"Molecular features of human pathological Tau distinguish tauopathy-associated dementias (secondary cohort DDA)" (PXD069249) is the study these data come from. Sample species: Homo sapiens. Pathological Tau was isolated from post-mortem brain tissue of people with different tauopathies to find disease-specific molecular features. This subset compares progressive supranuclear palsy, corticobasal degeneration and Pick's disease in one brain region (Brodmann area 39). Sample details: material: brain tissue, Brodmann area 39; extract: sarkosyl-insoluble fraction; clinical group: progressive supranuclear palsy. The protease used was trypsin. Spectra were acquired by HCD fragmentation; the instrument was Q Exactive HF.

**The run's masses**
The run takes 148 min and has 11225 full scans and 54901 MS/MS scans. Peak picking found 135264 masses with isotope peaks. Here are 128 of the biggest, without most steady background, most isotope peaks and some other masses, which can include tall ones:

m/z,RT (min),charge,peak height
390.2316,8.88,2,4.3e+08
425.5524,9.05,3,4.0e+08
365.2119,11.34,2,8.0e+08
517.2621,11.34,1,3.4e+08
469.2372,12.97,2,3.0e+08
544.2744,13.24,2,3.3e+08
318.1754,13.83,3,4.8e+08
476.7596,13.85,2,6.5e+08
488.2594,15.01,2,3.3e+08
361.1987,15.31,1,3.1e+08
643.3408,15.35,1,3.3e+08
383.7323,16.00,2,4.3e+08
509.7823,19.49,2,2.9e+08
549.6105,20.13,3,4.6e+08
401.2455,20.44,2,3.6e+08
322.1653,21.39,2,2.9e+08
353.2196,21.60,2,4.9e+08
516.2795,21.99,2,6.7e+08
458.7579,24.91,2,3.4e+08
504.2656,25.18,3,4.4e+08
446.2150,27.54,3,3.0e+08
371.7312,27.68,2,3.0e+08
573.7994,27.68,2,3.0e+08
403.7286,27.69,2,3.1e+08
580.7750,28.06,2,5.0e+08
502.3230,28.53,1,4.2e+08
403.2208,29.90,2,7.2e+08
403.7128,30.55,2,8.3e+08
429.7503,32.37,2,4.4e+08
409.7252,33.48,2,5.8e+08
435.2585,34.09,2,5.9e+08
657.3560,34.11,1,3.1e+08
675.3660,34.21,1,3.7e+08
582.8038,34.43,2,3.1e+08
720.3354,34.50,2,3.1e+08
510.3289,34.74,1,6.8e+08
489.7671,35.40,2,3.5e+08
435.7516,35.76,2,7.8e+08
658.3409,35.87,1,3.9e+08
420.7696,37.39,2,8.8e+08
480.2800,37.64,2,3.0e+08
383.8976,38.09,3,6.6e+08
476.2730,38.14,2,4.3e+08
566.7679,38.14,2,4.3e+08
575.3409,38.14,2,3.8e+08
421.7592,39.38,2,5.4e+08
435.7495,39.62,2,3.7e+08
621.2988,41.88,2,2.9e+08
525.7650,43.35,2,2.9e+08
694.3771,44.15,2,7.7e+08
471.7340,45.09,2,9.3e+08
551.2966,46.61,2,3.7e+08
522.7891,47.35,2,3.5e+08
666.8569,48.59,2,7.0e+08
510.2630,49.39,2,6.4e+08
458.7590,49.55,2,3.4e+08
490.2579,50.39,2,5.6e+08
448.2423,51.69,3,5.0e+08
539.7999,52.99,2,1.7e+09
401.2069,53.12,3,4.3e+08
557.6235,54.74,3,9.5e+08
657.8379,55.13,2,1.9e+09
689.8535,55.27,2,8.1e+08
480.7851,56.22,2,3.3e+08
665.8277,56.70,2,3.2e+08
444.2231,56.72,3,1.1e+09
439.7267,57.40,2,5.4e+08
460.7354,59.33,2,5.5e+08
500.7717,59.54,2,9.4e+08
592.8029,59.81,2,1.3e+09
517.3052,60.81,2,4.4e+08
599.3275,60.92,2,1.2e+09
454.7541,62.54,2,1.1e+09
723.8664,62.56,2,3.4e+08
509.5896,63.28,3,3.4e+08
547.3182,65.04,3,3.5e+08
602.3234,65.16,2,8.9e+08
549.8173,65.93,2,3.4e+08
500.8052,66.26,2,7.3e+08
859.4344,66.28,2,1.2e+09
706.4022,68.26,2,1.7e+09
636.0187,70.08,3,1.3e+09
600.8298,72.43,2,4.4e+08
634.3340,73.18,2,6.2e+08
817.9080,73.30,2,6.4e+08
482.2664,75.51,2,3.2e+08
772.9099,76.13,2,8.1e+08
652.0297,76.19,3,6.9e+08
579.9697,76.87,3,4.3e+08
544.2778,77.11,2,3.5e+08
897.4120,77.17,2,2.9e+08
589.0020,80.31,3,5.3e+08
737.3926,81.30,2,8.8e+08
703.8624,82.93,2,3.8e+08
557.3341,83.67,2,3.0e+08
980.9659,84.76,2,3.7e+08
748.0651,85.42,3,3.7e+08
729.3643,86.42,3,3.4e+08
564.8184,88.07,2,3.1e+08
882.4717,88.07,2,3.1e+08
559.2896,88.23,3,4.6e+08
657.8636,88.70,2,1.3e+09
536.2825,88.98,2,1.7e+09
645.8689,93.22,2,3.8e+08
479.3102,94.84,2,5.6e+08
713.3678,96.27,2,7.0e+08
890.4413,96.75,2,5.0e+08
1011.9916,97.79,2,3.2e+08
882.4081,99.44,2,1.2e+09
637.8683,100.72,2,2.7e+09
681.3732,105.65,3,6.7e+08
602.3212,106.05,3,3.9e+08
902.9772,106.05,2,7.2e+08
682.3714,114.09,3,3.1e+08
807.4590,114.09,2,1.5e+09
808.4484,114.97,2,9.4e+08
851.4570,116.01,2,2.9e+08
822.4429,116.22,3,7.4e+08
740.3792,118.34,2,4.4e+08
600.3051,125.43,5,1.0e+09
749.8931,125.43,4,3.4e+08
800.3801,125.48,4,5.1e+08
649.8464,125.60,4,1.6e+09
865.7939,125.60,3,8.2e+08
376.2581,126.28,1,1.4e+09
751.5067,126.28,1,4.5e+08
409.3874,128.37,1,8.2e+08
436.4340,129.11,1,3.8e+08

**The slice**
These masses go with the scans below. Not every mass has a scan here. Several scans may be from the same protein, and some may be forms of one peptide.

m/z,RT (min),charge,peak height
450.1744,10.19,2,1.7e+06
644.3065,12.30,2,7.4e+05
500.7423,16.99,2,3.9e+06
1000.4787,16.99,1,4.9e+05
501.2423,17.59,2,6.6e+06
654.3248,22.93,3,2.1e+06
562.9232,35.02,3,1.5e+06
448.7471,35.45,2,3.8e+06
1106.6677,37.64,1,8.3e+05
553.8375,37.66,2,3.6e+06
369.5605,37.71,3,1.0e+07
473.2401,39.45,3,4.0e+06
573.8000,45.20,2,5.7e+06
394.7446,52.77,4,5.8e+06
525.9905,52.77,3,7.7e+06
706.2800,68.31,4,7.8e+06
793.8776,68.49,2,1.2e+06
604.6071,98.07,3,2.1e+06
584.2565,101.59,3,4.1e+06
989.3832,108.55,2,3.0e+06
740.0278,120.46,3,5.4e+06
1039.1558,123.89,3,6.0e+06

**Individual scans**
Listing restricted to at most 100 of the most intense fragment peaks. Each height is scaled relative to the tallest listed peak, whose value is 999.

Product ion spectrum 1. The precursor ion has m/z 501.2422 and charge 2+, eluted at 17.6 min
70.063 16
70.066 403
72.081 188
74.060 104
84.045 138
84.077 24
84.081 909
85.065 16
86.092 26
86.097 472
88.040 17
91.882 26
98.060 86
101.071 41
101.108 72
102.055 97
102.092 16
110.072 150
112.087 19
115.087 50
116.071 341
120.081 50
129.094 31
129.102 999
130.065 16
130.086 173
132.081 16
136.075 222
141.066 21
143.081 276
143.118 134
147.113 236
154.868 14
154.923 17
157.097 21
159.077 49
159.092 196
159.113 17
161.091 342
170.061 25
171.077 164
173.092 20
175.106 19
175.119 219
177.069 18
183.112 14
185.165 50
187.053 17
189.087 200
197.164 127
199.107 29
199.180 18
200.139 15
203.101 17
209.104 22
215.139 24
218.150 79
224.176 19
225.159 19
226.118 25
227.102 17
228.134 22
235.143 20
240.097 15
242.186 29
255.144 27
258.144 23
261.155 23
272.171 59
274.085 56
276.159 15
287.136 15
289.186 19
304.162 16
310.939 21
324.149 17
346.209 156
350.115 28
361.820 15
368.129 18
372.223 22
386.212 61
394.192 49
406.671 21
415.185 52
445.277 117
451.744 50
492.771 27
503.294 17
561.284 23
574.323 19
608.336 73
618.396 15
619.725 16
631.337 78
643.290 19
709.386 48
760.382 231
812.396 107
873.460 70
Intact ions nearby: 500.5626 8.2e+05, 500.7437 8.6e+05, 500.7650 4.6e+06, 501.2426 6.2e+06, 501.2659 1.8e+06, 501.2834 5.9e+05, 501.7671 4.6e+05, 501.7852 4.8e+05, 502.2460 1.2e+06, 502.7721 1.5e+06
Sequences that fit: {"STCTYVGAAK at M+1": "99%"}
Peak assignments:
* 129.10 = y1-H2O
* 84.08 = imm(K-NH3)
* 161.09 = a2
* 147.11 = y1
* 136.08 = imm(Y)
* 189.09 = b2
* 72.08 = imm(V)
* 130.09 = y1-NH3
* 171.08 = b2-H2O
* 346.21 = y4
* 445.28 = y5
* 812.40 = y8
* 74.06 = imm(T)
* 218.15 = y2
* 608.34 = y6
* 101.11 = imm(K)
* 274.09 = b3-H2O
* 709.39 = y7
* 350.12 = CTY-H2O internal
* 228.13 = VGA internal
* 289.19 = y3
* 368.13 = CTY internal
* 200.14 = y2-H2O

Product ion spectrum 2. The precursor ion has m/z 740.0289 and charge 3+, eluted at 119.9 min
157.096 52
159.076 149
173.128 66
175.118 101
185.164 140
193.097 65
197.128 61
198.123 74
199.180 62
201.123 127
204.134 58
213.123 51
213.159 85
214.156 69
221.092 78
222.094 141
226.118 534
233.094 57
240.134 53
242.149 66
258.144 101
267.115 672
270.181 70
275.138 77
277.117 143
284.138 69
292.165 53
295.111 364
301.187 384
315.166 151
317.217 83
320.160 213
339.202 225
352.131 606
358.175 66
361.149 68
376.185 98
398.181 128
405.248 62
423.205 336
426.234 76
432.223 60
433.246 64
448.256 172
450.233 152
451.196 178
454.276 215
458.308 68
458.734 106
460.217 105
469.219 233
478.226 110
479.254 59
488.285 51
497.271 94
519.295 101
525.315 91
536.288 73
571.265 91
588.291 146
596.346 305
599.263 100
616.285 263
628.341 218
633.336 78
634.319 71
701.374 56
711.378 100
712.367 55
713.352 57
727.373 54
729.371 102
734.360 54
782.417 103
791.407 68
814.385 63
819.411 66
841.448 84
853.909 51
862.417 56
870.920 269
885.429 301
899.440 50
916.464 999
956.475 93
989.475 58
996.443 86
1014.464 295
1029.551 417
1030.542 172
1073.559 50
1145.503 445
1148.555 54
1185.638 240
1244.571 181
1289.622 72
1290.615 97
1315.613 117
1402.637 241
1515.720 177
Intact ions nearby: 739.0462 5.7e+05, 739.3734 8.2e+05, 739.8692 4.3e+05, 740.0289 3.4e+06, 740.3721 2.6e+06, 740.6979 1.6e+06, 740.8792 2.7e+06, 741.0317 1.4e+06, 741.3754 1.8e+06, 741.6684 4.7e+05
Sequences that fit: {"TGVGYPQLSAVMECADAAHGLK": "99%"}
Peak assignments:
* 1145.50 = y11
* 596.35 = y6
* 885.43 = y9
* 1014.46 = y10
* 870.92 = y17++
* 1402.64 = y14
* 339.20 = PQL internal
* 454.28 = y4
* 320.16 = VGY internal
* 1244.57 = y12
* 1515.72 = y15
* 450.23 = a5
* 315.17 = b4
* 159.08 = b2
* 1315.61 = y13
* 478.23 = b5
* 460.22 = b5-H2O
* 782.42 = y8
* 258.14 = b3
* 711.38 = y7
* 497.27 = PQLSA internal
* 956.48 = b10-H2O
* 525.32 = y5
* 996.44 = y10-H2O
* 317.22 = y3
* 426.23 = PQLS internal
* 862.42 = y17-NH3++
* 240.13 = b3-H2O
* 1073.56 = b11
Likely also present: MYGVLPWNAFPGK (2+), giving y2 204.13, b2 295.11, y3 301.19, b3 352.13, y4 448.26, b4 451.20, y6 633.34, y7 819.41, y8 916.46, y9 1029.55, y11 1185.64

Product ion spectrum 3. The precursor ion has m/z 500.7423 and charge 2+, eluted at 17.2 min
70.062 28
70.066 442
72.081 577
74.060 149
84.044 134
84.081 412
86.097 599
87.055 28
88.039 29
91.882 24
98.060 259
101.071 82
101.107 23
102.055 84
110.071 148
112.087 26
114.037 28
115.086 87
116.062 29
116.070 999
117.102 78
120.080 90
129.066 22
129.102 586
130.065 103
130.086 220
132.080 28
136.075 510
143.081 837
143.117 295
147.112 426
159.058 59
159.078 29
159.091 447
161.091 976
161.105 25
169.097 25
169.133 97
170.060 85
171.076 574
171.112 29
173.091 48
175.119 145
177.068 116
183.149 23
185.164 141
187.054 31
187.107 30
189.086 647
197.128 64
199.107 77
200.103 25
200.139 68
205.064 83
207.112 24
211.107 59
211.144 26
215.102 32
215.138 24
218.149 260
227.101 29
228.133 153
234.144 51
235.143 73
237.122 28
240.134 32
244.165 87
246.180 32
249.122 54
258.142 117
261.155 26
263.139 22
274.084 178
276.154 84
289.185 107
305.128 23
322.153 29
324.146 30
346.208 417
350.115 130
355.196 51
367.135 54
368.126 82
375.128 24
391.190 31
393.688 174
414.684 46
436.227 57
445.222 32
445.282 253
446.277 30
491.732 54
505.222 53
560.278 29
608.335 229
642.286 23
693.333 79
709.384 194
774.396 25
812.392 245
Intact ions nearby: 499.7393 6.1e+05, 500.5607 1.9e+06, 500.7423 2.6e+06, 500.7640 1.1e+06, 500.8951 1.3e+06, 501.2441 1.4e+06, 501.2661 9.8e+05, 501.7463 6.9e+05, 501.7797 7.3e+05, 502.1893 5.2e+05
Sequences that fit: {"STCTYVGAAK": "99%"}
Peak assignments:
* 161.09 = a2
* 189.09 = b2
* 129.10 = y1-H2O
* 72.08 = imm(V)
* 171.08 = b2-H2O
* 136.08 = imm(Y)
* 147.11 = y1
* 346.21 = y4
* 84.08 = imm(K-NH3)
* 218.15 = y2
* 812.39 = y8
* 608.34 = y6
* 130.09 = y1-NH3
* 709.38 = y7
* 274.08 = b3-H2O
* 228.13 = VGA internal
* 74.06 = imm(T)
* 350.12 = CTY-H2O internal
* 289.19 = y3
* 368.13 = CTY internal
* 200.14 = y2-H2O
* 491.73 = prec-H2O++
* 355.20 = y7++
* 200.10 = GAA internal
* 375.13 = b4-H2O
* 101.11 = imm(K)

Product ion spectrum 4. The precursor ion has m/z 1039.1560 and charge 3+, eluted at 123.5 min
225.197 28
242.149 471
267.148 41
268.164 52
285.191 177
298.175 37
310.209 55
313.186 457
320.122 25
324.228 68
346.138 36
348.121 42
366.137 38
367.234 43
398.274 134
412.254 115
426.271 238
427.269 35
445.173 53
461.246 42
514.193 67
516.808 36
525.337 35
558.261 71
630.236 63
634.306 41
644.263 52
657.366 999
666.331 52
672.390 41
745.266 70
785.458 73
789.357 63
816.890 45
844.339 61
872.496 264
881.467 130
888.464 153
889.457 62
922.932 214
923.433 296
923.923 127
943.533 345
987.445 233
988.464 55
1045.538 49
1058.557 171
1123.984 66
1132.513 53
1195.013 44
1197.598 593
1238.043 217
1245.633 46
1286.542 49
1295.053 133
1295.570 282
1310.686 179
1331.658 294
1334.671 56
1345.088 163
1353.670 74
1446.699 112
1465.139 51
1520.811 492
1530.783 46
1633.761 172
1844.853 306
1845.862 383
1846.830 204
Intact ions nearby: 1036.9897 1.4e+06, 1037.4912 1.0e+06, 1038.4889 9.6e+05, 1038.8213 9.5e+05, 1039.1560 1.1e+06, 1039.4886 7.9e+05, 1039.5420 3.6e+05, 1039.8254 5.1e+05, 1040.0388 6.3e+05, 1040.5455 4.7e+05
Sequences that fit: {"ALGALVDSCAPGLCPDWDSWDASKPVTNAR": "90%"}
Peak assignments:
* 657.37 = y6
* 242.15 = b3
* 313.19 = b4
* 1845.86 = y16 isotope
* 943.53 = y9
* 1844.85 = y16
* 923.43 = y16++ isotope
* 1331.66 = y12
* 872.50 = y8
* 426.27 = b5
* 922.93 = y16++
* 285.19 = a4
* 1058.56 = y10
* 398.27 = a5
* 412.25 = SKPV internal
* 1446.70 = y13
* 785.46 = y7
* 514.19 = PDWD internal
* 268.16 = PGL internal
* 666.33 = y12++
* 816.89 = y14++
* 461.25 = y4
* 298.18 = PVT internal
* 525.34 = b6
Likely also present: MESPIPILPLPTPDAETEK (2+), giving b3 348.12, b4 445.17, b5 558.26, y7 789.36, y11 1197.60, y12 1310.69, y14 1520.81

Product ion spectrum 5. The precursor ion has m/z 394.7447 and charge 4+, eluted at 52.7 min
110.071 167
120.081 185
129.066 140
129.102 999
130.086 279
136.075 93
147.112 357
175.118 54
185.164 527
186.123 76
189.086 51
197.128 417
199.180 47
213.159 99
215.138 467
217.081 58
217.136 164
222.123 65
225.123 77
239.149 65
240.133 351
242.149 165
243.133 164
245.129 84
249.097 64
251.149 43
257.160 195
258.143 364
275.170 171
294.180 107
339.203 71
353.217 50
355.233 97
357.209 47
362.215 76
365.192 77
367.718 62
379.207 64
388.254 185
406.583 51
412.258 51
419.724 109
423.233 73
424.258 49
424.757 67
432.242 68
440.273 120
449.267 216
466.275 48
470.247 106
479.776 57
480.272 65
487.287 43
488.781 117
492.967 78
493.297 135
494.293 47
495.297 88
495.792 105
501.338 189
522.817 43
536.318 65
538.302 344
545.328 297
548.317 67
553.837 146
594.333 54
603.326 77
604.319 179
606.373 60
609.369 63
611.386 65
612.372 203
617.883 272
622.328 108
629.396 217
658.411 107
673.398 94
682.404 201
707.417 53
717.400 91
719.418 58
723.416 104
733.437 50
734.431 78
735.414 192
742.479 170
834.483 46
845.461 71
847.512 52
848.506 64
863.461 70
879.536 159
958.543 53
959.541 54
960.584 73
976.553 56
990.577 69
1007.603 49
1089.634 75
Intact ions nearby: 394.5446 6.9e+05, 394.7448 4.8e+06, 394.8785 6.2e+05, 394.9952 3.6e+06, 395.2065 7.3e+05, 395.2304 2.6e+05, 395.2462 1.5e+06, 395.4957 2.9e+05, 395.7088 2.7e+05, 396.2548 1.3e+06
Sequences that fit: {"VIEKVQHIQLLQK": "99%"}
Peak assignments:
* 129.10 = y1-H2O
* 185.16 = a2
* 258.14 = y2-NH3
* 147.11 = y1
* 545.33 = y9-NH3++
* 130.09 = y1-NH3
* 617.88 = y10++
* 629.40 = y5
* 612.37 = y5-NH3
* 682.40 = y11++
* 257.16 = y2-H2O
* 501.34 = y4
* 388.25 = y3
* 275.17 = y2
* 742.48 = y6
* 110.07 = imm(H)
* 879.54 = y7
* 553.84 = y9++
* 493.30 = y12+++ isotope
* 440.27 = y7++
* 495.79 = y8-NH3++
* 213.16 = b2
* 355.23 = IQL internal
* 673.40 = y11-H2O++
* 492.97 = y12+++
* 365.19 = VQH internal
* 1089.63 = y9-NH3
* 990.58 = y8-NH3
* 379.21 = QHI internal
* 609.37 = y10-NH3++
* 412.26 = y10+++
* 1007.60 = y8
* 834.48 = b7

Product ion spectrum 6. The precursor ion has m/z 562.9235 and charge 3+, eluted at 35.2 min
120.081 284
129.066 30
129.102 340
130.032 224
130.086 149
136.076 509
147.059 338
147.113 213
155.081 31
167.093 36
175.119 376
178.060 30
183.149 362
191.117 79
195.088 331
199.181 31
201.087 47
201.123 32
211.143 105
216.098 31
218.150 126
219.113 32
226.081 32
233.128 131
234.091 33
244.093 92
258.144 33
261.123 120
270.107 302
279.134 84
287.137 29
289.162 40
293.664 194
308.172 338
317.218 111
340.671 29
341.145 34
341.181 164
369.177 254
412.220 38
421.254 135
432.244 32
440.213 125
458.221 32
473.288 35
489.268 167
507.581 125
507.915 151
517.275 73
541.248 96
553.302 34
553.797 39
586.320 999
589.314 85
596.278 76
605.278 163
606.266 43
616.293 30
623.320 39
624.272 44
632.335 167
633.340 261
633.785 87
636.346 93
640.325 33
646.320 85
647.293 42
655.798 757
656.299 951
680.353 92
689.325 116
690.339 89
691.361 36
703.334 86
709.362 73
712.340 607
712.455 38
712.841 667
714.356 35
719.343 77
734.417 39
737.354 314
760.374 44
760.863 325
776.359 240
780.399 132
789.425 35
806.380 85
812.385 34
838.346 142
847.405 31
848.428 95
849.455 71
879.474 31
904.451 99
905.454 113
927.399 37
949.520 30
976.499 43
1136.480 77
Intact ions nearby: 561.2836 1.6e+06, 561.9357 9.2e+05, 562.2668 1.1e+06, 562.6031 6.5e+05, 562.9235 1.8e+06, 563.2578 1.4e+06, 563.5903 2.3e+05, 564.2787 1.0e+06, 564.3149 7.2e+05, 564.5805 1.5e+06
Sequences that fit: {"GHIISDGGCSC[Propionamide]PGDVAK": "70%"}
Peak assignments:
* 586.32 = y6
* 129.10 = y1-H2O
* 308.17 = b3
* 195.09 = b2
* 737.35 = b8
* 270.11 = PGD internal
* 369.18 = b8++
* 147.11 = y1
* 293.66 = y6++
* 489.27 = y5
* 130.09 = y1-NH3
* 421.25 = b4
* 218.15 = y2
* 440.21 = PGDVA internal
* 317.22 = y3
* 719.34 = b8-H2O
* 709.36 = a8
* 760.37 = y7
* 623.32 = b6
* 927.40 = b10
* 167.09 = a2
* 201.12 = y2-NH3
* 432.24 = y4
* 847.41 = y8
* 340.67 = b7++

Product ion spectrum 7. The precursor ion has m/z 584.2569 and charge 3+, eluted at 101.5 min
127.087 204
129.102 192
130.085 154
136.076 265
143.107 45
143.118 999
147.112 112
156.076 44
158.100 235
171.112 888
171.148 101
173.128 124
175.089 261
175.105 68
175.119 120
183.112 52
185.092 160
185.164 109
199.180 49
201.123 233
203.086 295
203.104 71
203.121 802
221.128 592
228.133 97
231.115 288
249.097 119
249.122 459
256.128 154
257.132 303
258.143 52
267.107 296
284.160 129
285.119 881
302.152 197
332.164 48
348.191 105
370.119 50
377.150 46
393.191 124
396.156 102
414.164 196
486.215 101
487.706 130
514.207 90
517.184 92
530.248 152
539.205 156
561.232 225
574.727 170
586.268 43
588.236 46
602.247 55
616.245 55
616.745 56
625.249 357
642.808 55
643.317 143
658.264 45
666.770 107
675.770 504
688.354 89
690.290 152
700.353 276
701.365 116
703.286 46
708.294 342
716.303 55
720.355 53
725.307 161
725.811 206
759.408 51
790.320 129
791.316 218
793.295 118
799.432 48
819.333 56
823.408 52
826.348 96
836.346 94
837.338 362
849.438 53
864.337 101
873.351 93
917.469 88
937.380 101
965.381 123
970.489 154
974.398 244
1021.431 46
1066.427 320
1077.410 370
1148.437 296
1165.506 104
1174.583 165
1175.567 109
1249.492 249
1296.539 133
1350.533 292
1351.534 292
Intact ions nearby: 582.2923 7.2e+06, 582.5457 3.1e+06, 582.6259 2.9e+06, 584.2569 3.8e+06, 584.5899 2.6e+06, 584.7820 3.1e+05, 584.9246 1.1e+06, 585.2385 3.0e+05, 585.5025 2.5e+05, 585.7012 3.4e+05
Sequences that fit: {"VAMVTTACHEFFEHE": "99%"}
Peak assignments:
* 143.12 = a2
* 171.11 = b2
* 285.12 = y2
* 203.12 = MV-CO internal
* 675.77 = y11++
* 1077.41 = y8
* 837.34 = y6
* 625.25 = y10++
* 708.29 = y5
* 1148.44 = y9
* 267.11 = y2-H2O
* 203.09 = AM internal
* 1351.53 = y11 isotope
* 1350.53 = y11
* 231.12 = MV internal
* 175.09 = AM-CO internal
* 1249.49 = y10
* 974.40 = y7
* 201.12 = VT internal
* 561.23 = y4
* 725.81 = y12++ isotope
* 302.15 = b3
* 414.16 = y3
* 574.73 = y9++
* 725.31 = y12++
* 185.09 = TT-H2O internal
* 539.21 = y8++
* 690.29 = y5-H2O
* 487.71 = y7++
* 173.13 = VT-CO internal
* 666.77 = y11-H2O++
* 396.16 = y3-H2O
* 826.35 = y14++
* 517.18 = CHEF internal
* 203.10 = TT internal
* 175.11 = TT-CO internal
* 616.75 = y10-H2O++ isotope
* 819.33 = y6-H2O
* 616.25 = y10-H2O++
* 716.30 = y12-H2O++
* 183.11 = VT-H2O internal
* 370.12 = CHE internal
* 332.16 = MVT internal
* 377.15 = TTAC internal

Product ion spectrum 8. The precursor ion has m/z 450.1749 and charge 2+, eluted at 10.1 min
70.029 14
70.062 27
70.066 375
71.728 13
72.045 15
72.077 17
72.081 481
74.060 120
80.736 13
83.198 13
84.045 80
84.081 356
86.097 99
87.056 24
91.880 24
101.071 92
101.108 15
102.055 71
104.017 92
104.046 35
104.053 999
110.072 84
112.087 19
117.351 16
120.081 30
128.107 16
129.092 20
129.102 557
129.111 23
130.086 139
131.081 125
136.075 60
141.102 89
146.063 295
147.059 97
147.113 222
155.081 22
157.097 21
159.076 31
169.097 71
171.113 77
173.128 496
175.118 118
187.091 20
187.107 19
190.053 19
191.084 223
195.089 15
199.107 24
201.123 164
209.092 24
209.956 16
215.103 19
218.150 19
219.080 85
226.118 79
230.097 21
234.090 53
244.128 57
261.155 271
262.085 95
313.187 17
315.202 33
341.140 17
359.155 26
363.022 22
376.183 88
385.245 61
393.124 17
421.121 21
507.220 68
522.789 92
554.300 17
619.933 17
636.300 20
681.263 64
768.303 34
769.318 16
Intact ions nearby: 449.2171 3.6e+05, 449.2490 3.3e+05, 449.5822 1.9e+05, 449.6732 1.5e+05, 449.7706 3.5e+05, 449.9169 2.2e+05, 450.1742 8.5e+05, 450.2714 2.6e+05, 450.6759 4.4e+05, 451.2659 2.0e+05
Sequences that fit: {"MSC[Propionamide]MDNK": "90%"}
Peak assignments:
* 104.05 = imm(M)
* 129.10 = y1-H2O
* 84.08 = imm(K-NH3)
* 261.16 = y2
* 191.08 = a2
* 147.11 = y1
* 130.09 = y1-NH3
* 376.18 = y3
* 219.08 = b2
* 507.22 = y4
* 681.26 = y5
* 244.13 = y2-NH3
* 768.30 = y6
* 359.16 = y3-NH3
* 87.06 = imm(N)
* 421.12 = C[Propionamide]MD internal
* 341.14 = y5++
* 393.12 = b3
* 101.11 = imm(K)

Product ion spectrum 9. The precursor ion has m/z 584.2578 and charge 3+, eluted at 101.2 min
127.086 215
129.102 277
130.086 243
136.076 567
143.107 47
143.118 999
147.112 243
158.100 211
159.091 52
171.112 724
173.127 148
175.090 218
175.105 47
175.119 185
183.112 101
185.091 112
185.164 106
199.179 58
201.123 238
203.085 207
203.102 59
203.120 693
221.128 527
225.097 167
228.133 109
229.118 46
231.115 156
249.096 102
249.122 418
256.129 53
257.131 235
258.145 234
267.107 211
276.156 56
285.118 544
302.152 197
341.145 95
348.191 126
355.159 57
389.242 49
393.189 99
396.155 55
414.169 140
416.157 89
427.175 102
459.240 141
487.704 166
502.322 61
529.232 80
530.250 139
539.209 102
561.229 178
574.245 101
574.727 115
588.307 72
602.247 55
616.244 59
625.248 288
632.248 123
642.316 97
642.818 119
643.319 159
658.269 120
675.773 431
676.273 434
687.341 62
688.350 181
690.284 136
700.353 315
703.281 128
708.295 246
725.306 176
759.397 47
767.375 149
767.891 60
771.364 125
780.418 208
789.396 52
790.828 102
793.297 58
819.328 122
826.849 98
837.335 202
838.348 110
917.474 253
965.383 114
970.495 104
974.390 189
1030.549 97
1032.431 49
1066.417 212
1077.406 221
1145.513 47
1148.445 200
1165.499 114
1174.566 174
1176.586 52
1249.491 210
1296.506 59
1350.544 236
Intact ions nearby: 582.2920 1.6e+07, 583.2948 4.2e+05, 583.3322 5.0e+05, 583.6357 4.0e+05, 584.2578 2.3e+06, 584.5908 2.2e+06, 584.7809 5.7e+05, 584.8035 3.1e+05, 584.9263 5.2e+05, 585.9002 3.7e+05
Same precursor as scan 7 and at about the same time. Recurring here: scan 7's y8++, y9, y9++, y10, y10++, y11, y11++ and y12++.
Sequences that fit: {"VAMVTTACHEFFEHE": "99%"}
Peak assignments:
* 143.12 = a2
* 171.11 = b2
* 285.12 = y2
* 676.27 = y11++ isotope
* 675.77 = y11++
* 625.25 = y10++
* 708.30 = y5
* 1350.54 = y11
* 1077.41 = y8
* 267.11 = y2-H2O
* 1249.49 = y10
* 837.34 = y6
* 1148.45 = y9
* 302.15 = b3
* 974.39 = y7
* 561.23 = y4
* 725.31 = y12++
* 487.70 = y7++
* 690.28 = y5-H2O
* 819.33 = y6-H2O
* 574.73 = y9++
* 539.21 = y8++
* 790.83 = y13++
* 616.24 = y10-H2O++
* 396.16 = y3-H2O

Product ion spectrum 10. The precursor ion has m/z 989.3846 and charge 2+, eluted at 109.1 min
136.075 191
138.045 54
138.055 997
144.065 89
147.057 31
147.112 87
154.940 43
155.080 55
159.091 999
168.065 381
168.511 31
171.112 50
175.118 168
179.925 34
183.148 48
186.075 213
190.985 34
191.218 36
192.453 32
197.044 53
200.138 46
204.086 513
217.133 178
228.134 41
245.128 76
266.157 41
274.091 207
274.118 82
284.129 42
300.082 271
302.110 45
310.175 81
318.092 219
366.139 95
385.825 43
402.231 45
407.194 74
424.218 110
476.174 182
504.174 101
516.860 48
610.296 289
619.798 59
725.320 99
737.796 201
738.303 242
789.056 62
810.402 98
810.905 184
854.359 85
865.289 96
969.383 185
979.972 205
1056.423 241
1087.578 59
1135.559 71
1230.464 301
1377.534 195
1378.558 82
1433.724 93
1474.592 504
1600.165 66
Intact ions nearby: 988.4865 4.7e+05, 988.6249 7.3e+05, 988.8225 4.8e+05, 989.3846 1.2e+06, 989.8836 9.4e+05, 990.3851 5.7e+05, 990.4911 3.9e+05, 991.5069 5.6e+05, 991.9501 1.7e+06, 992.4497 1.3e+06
Sequences that fit: {"DSDWPFC[Propionamide]SDEDWNYK": "90%"}
Peak assignments:
* 159.09 = imm(W)
* 1474.59 = y11
* 1230.46 = y9
* 610.30 = y4
* 300.08 = b3-H2O
* 738.30 = y11++ isotope
* 1056.42 = y8
* 318.09 = b3
* 737.80 = y11++
* 1377.53 = y10
* 136.08 = imm(Y)
* 969.38 = y7
* 476.17 = a4
* 217.13 = PF-CO internal
* 424.22 = y3
* 504.17 = b4
* 725.32 = y5
* 147.11 = y1
* 854.36 = y6
* 274.12 = DW-CO internal
* 310.18 = y2
* 245.13 = PF internal
* 407.19 = y3-NH3
* 302.11 = DW internal

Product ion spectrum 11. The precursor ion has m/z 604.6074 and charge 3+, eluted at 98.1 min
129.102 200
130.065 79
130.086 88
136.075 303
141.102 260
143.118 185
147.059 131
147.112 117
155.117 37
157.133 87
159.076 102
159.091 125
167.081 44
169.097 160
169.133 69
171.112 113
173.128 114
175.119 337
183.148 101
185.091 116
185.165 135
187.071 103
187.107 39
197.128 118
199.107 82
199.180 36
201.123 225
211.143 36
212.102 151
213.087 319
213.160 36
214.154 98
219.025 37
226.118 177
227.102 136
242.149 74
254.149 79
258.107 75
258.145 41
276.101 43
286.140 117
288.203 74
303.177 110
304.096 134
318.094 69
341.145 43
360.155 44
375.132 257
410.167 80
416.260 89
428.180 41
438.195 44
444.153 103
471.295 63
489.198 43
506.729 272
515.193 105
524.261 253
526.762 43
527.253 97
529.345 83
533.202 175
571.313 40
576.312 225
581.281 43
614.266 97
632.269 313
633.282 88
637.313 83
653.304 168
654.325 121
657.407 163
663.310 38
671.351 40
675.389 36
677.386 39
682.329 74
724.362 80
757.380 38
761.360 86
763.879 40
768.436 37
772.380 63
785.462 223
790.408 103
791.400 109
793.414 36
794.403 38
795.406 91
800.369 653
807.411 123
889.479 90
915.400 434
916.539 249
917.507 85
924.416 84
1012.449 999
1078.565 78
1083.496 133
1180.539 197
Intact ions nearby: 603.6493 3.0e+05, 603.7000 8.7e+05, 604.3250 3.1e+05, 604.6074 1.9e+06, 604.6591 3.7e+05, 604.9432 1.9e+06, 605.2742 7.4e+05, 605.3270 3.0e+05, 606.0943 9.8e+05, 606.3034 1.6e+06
Sequences that fit: {"C[Propionamide]EASAVPAPDFEWYR": "75%"}
Peak assignments:
* 1012.45 = b10
* 915.40 = y6
* 175.12 = y1
* 213.09 = PD internal
* 632.27 = b6
* 136.08 = imm(Y)
* 506.73 = y7++
* 141.10 = PA-CO internal
* 375.13 = b3
* 524.26 = y3
* 1180.54 = y9
* 143.12 = AV-CO internal
* 533.20 = b5
* 653.30 = y4
* 169.10 = PA internal
* 304.10 = b2
* 1083.50 = y8
* 147.06 = a1
* 159.09 = imm(W)
* 197.13 = VP internal
* 185.09 = PD-CO internal
* 171.11 = AV internal
* 515.19 = b5-H2O
* 444.15 = b4-H2O
* 159.08 = AS internal
* 614.27 = b6-H2O
* 169.13 = VP-CO internal
* 360.16 = PDF internal
* 489.20 = PDFE internal
* 276.10 = a2
* 258.15 = SAV internal

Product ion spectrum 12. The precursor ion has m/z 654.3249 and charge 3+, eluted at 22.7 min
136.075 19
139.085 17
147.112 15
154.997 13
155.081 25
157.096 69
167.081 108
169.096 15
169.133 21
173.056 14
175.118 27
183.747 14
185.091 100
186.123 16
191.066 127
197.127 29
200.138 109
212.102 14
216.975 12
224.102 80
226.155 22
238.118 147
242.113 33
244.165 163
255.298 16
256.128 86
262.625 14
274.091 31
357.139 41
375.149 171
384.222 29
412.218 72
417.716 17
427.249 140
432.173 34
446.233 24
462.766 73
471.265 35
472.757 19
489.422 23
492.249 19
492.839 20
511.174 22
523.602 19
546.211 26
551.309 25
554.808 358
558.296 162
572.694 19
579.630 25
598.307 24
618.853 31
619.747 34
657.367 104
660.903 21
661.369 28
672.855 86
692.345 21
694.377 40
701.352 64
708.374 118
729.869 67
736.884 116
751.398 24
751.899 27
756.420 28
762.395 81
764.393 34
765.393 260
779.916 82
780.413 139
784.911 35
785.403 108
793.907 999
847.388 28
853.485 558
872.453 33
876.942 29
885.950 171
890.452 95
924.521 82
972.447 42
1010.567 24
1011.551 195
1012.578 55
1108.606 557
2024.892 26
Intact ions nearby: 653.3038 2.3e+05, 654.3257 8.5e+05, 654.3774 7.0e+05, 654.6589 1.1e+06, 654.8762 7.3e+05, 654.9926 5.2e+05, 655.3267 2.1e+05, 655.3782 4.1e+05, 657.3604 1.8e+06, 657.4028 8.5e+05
Sequences that fit: {"KGPGPGGPGGAGVAR[Methyl]GGAGGGPSGD": "35%"}
Peak assignments:
* 793.91 = b21++
* 765.39 = b20++
* 375.15 = y4
* 885.95 = b23++
* 191.07 = y2
* 708.37 = b18++
* 736.88 = b19++
* 785.40 = b21-NH3++
* 890.45 = b12
* 672.86 = b17++
* 762.40 = b10
* 224.10 = GPS-H2O internal
* 972.45 = y12
* 357.14 = y4-H2O
* 784.91 = b21-H2O++
* 432.17 = y5
* 242.11 = GPS internal
* 876.94 = b23-H2O++
* 546.21 = y7
* 186.12 = b2
* 169.10 = b2-NH3
* 173.06 = y2-H2O
* 212.10 = GPG internal

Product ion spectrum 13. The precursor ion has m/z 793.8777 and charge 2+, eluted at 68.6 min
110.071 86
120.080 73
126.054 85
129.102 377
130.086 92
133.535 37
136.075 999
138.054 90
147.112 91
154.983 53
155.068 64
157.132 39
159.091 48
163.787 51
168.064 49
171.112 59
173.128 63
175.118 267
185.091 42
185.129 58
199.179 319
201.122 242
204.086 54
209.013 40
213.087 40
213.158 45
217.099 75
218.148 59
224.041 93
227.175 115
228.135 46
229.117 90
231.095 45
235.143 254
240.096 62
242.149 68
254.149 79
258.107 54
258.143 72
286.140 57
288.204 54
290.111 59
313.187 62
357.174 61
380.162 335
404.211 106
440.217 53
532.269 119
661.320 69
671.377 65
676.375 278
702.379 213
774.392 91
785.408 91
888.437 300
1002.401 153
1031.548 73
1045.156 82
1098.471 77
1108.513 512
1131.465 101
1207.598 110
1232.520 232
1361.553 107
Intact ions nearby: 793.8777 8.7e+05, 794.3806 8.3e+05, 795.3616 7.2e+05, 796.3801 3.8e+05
Sequences that fit: {"LCYVGYNIEQEQK": "99%"}
Peak assignments:
* 136.08 = imm(Y)
* 1108.51 = y9
* 129.10 = y1-H2O
* 380.16 = b3
* 888.44 = y7
* 532.27 = y4
* 1207.60 = y10
* 404.21 = y3
* 130.09 = y1-NH3
* 147.11 = y1
* 774.39 = y6
* 217.10 = b2
* 258.14 = y2-NH3
* 661.32 = y5
* 357.17 = NIE internal

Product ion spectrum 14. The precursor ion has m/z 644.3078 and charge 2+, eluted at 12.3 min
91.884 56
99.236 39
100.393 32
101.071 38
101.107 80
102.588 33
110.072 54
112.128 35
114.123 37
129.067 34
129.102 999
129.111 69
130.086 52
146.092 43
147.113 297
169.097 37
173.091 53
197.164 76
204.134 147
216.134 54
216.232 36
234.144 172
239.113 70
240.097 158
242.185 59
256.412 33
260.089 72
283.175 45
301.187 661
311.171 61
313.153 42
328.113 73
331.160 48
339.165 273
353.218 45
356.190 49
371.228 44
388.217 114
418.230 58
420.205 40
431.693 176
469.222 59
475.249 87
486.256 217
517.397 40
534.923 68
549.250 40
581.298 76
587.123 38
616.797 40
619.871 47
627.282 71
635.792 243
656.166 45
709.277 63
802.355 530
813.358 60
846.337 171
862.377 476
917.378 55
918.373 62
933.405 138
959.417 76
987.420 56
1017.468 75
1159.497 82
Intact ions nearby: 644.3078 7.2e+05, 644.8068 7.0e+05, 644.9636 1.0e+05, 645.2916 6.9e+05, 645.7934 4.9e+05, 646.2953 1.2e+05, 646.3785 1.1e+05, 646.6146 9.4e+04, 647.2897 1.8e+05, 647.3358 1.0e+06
Sequences that fit: {"KLEDPDDSSPGK": "99%"}
Peak assignments:
* 129.10 = y1-H2O
* 301.19 = y3
* 802.36 = y8
* 147.11 = y1
* 635.79 = prec-NH3++
* 486.26 = b4
* 204.13 = y2
* 388.22 = y4
* 475.25 = y5
* 1159.50 = y11
* 101.11 = a1
* 328.11 = DPD internal
* 918.37 = y9 isotope
* 813.36 = b7
* 469.22 = b4-NH3
* 242.19 = b2
* 987.42 = b9
* 917.38 = y9
* 130.09 = y1-NH3
* 283.18 = y3-H2O
* 353.22 = b3-H2O
* 371.23 = b3

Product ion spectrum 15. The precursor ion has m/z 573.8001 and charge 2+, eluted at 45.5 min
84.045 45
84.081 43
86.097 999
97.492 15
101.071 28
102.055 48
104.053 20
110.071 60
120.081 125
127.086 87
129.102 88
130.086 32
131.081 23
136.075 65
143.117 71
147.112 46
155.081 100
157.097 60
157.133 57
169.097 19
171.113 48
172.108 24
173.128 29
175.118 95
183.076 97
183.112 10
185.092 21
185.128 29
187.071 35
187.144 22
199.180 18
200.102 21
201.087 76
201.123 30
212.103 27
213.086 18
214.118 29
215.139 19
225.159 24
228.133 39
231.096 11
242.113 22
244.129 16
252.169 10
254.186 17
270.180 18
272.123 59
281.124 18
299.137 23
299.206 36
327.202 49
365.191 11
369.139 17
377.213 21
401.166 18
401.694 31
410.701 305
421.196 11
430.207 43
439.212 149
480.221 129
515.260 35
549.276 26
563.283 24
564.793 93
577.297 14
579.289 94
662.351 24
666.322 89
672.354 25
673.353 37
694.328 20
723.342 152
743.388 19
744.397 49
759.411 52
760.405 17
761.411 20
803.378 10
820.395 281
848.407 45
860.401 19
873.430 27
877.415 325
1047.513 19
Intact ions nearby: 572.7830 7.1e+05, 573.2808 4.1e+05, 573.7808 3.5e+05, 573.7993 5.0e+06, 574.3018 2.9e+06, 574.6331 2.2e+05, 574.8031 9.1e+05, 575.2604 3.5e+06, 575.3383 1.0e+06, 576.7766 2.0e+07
Sequences that fit: {"VGIGPGSVCTTR": "99%"}
Peak assignments:
* 86.10 = imm(L/I)
* 877.42 = y9
* 410.70 = y8++
* 820.40 = y8
* 723.34 = y7
* 439.21 = y9++
* 480.22 = y4
* 155.08 = GP internal
* 175.12 = y1
* 579.29 = y5
* 564.79 = prec-H2O++
* 666.32 = y6
* 129.10 = a2
* 127.09 = GP-CO internal
* 143.12 = GI-CO internal
* 157.10 = b2
* 327.20 = b4
* 171.11 = GI internal
* 430.21 = y9-H2O++
* 228.13 = GIG internal
* 299.21 = a4
* 515.26 = y11-H2O++
* 401.69 = y8-H2O++
* 212.10 = GPG internal
* 242.11 = PGS internal
* 377.21 = y3
* 1047.51 = y11
* 270.18 = b3
* 244.13 = GSV internal
* 252.17 = b3-H2O

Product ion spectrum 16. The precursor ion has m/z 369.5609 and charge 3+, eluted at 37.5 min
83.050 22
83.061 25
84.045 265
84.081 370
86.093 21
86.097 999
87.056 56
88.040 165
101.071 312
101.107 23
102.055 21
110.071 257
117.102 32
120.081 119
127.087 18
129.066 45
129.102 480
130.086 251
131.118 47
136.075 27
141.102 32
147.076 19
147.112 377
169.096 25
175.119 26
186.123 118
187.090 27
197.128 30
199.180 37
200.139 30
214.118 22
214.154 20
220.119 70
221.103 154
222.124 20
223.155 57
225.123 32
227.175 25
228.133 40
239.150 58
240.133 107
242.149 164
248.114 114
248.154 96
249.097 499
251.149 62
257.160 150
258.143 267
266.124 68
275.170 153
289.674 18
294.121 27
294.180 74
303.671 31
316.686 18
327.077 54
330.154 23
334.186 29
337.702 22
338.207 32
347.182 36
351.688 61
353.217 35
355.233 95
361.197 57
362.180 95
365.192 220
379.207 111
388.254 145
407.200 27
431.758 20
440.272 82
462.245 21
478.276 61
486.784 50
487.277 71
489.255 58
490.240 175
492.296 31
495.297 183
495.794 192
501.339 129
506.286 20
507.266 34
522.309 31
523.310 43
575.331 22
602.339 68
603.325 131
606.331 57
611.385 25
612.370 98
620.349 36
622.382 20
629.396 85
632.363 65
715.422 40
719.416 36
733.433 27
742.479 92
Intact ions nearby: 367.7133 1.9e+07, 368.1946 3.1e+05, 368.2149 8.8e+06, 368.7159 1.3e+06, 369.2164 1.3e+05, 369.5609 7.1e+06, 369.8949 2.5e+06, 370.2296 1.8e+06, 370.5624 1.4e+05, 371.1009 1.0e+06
Compared with scan 5, this peptide measures about 469.29 Da lighter. Shared peaks include scan 5's y1, y2, y3, y4, y5, y6 and y7++. Moved by the same mass: that scan's b7 to 365.19 (b3 here).
Sequences that fit: {"VQHIQLLQK": "99%"}
Peak assignments:
* 86.10 = imm(L/I)
* 129.10 = y1-H2O
* 147.11 = y1
* 84.08 = imm(K-NH3)
* 101.07 = imm(Q)
* 258.14 = y2-NH3
* 84.05 = imm(Q-NH3)
* 110.07 = imm(H)
* 130.09 = y1-NH3
* 365.19 = b3
* 275.17 = y2
* 257.16 = y2-H2O
* 388.25 = y3
* 501.34 = y4
* 379.21 = QHI internal
* 612.37 = y5-NH3
* 355.23 = IQL internal
* 742.48 = y6
* 629.40 = y5
* 440.27 = y7++
* 478.28 = b4
* 606.33 = b5
* 228.13 = b2
* 347.18 = b3-H2O
* 719.42 = b6
* 507.27 = QHIQ internal
* 303.67 = b5++
* 200.14 = a2
* 101.11 = imm(K)
* 431.76 = y7-NH3++

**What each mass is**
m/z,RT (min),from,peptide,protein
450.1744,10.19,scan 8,MSC[Propionamide]MDNK,FLNA
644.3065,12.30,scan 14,KLEDPDDSSPGK,RFTN2
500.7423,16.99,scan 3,STCTYVGAAK,GMPR2 (or a close relative)
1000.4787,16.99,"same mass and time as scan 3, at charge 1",STCTYVGAAK,GMPR2 (or a close relative)
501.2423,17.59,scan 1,STCTYVGAAK at M+1,GMPR2 (or a close relative)
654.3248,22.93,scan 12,KGPGPGGPGGAGVAR[Methyl]GGAGGGPSGD (only a guess),"NRGN, if the peptide is right"
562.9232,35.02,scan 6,GHIISDGGCSC[Propionamide]PGDVAK (uncertain),"GMPR2, if the peptide is right"
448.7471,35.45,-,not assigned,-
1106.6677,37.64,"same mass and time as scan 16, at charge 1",VQHIQLLQK,FGA
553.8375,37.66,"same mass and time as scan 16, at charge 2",VQHIQLLQK,FGA
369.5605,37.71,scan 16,VQHIQLLQK,FGA
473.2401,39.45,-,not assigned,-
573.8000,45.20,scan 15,VGIGPGSVCTTR,GMPR2
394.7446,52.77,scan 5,VIEKVQHIQLLQK,FGA
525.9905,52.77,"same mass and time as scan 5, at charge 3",VIEKVQHIQLLQK,FGA
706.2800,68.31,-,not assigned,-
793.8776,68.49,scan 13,LCYVGYNIEQEQK,ACTR2
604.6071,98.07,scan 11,C[Propionamide]EASAVPAPDFEWYR (uncertain),"LSAMP, if the peptide is right"
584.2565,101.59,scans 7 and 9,VAMVTTACHEFFEHE,S100B
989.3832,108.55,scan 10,DSDWPFC[Propionamide]SDEDWNYK,FGA
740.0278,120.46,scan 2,TGVGYPQLSAVMECADAAHGLK,GMPR2
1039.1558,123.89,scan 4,ALGALVDSCAPGLCPDWDSWDASKPVTNAR,FLNA

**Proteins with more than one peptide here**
- Scans 1, 2, 3 and 15: 3 peptides of GMP reductase 2 (GMPR2, Q9P2T1). These scans cover residues 178-189, 192-213 and 314-323 of its 348 residues. 1 of the peptides could also come from a close relative. Scan 6 may belong here too.
- Scans 4 and 8: 2 peptides of Filamin-A (FLNA, P21333). These scans cover residues 197-226 and 1400-1406 of its 2647 residues.
- Scans 5, 10 and 16: 3 peptides of Fibrinogen alpha chain (FGA, P02671). These scans cover residues 49-63 and 145-157 of its 866 residues.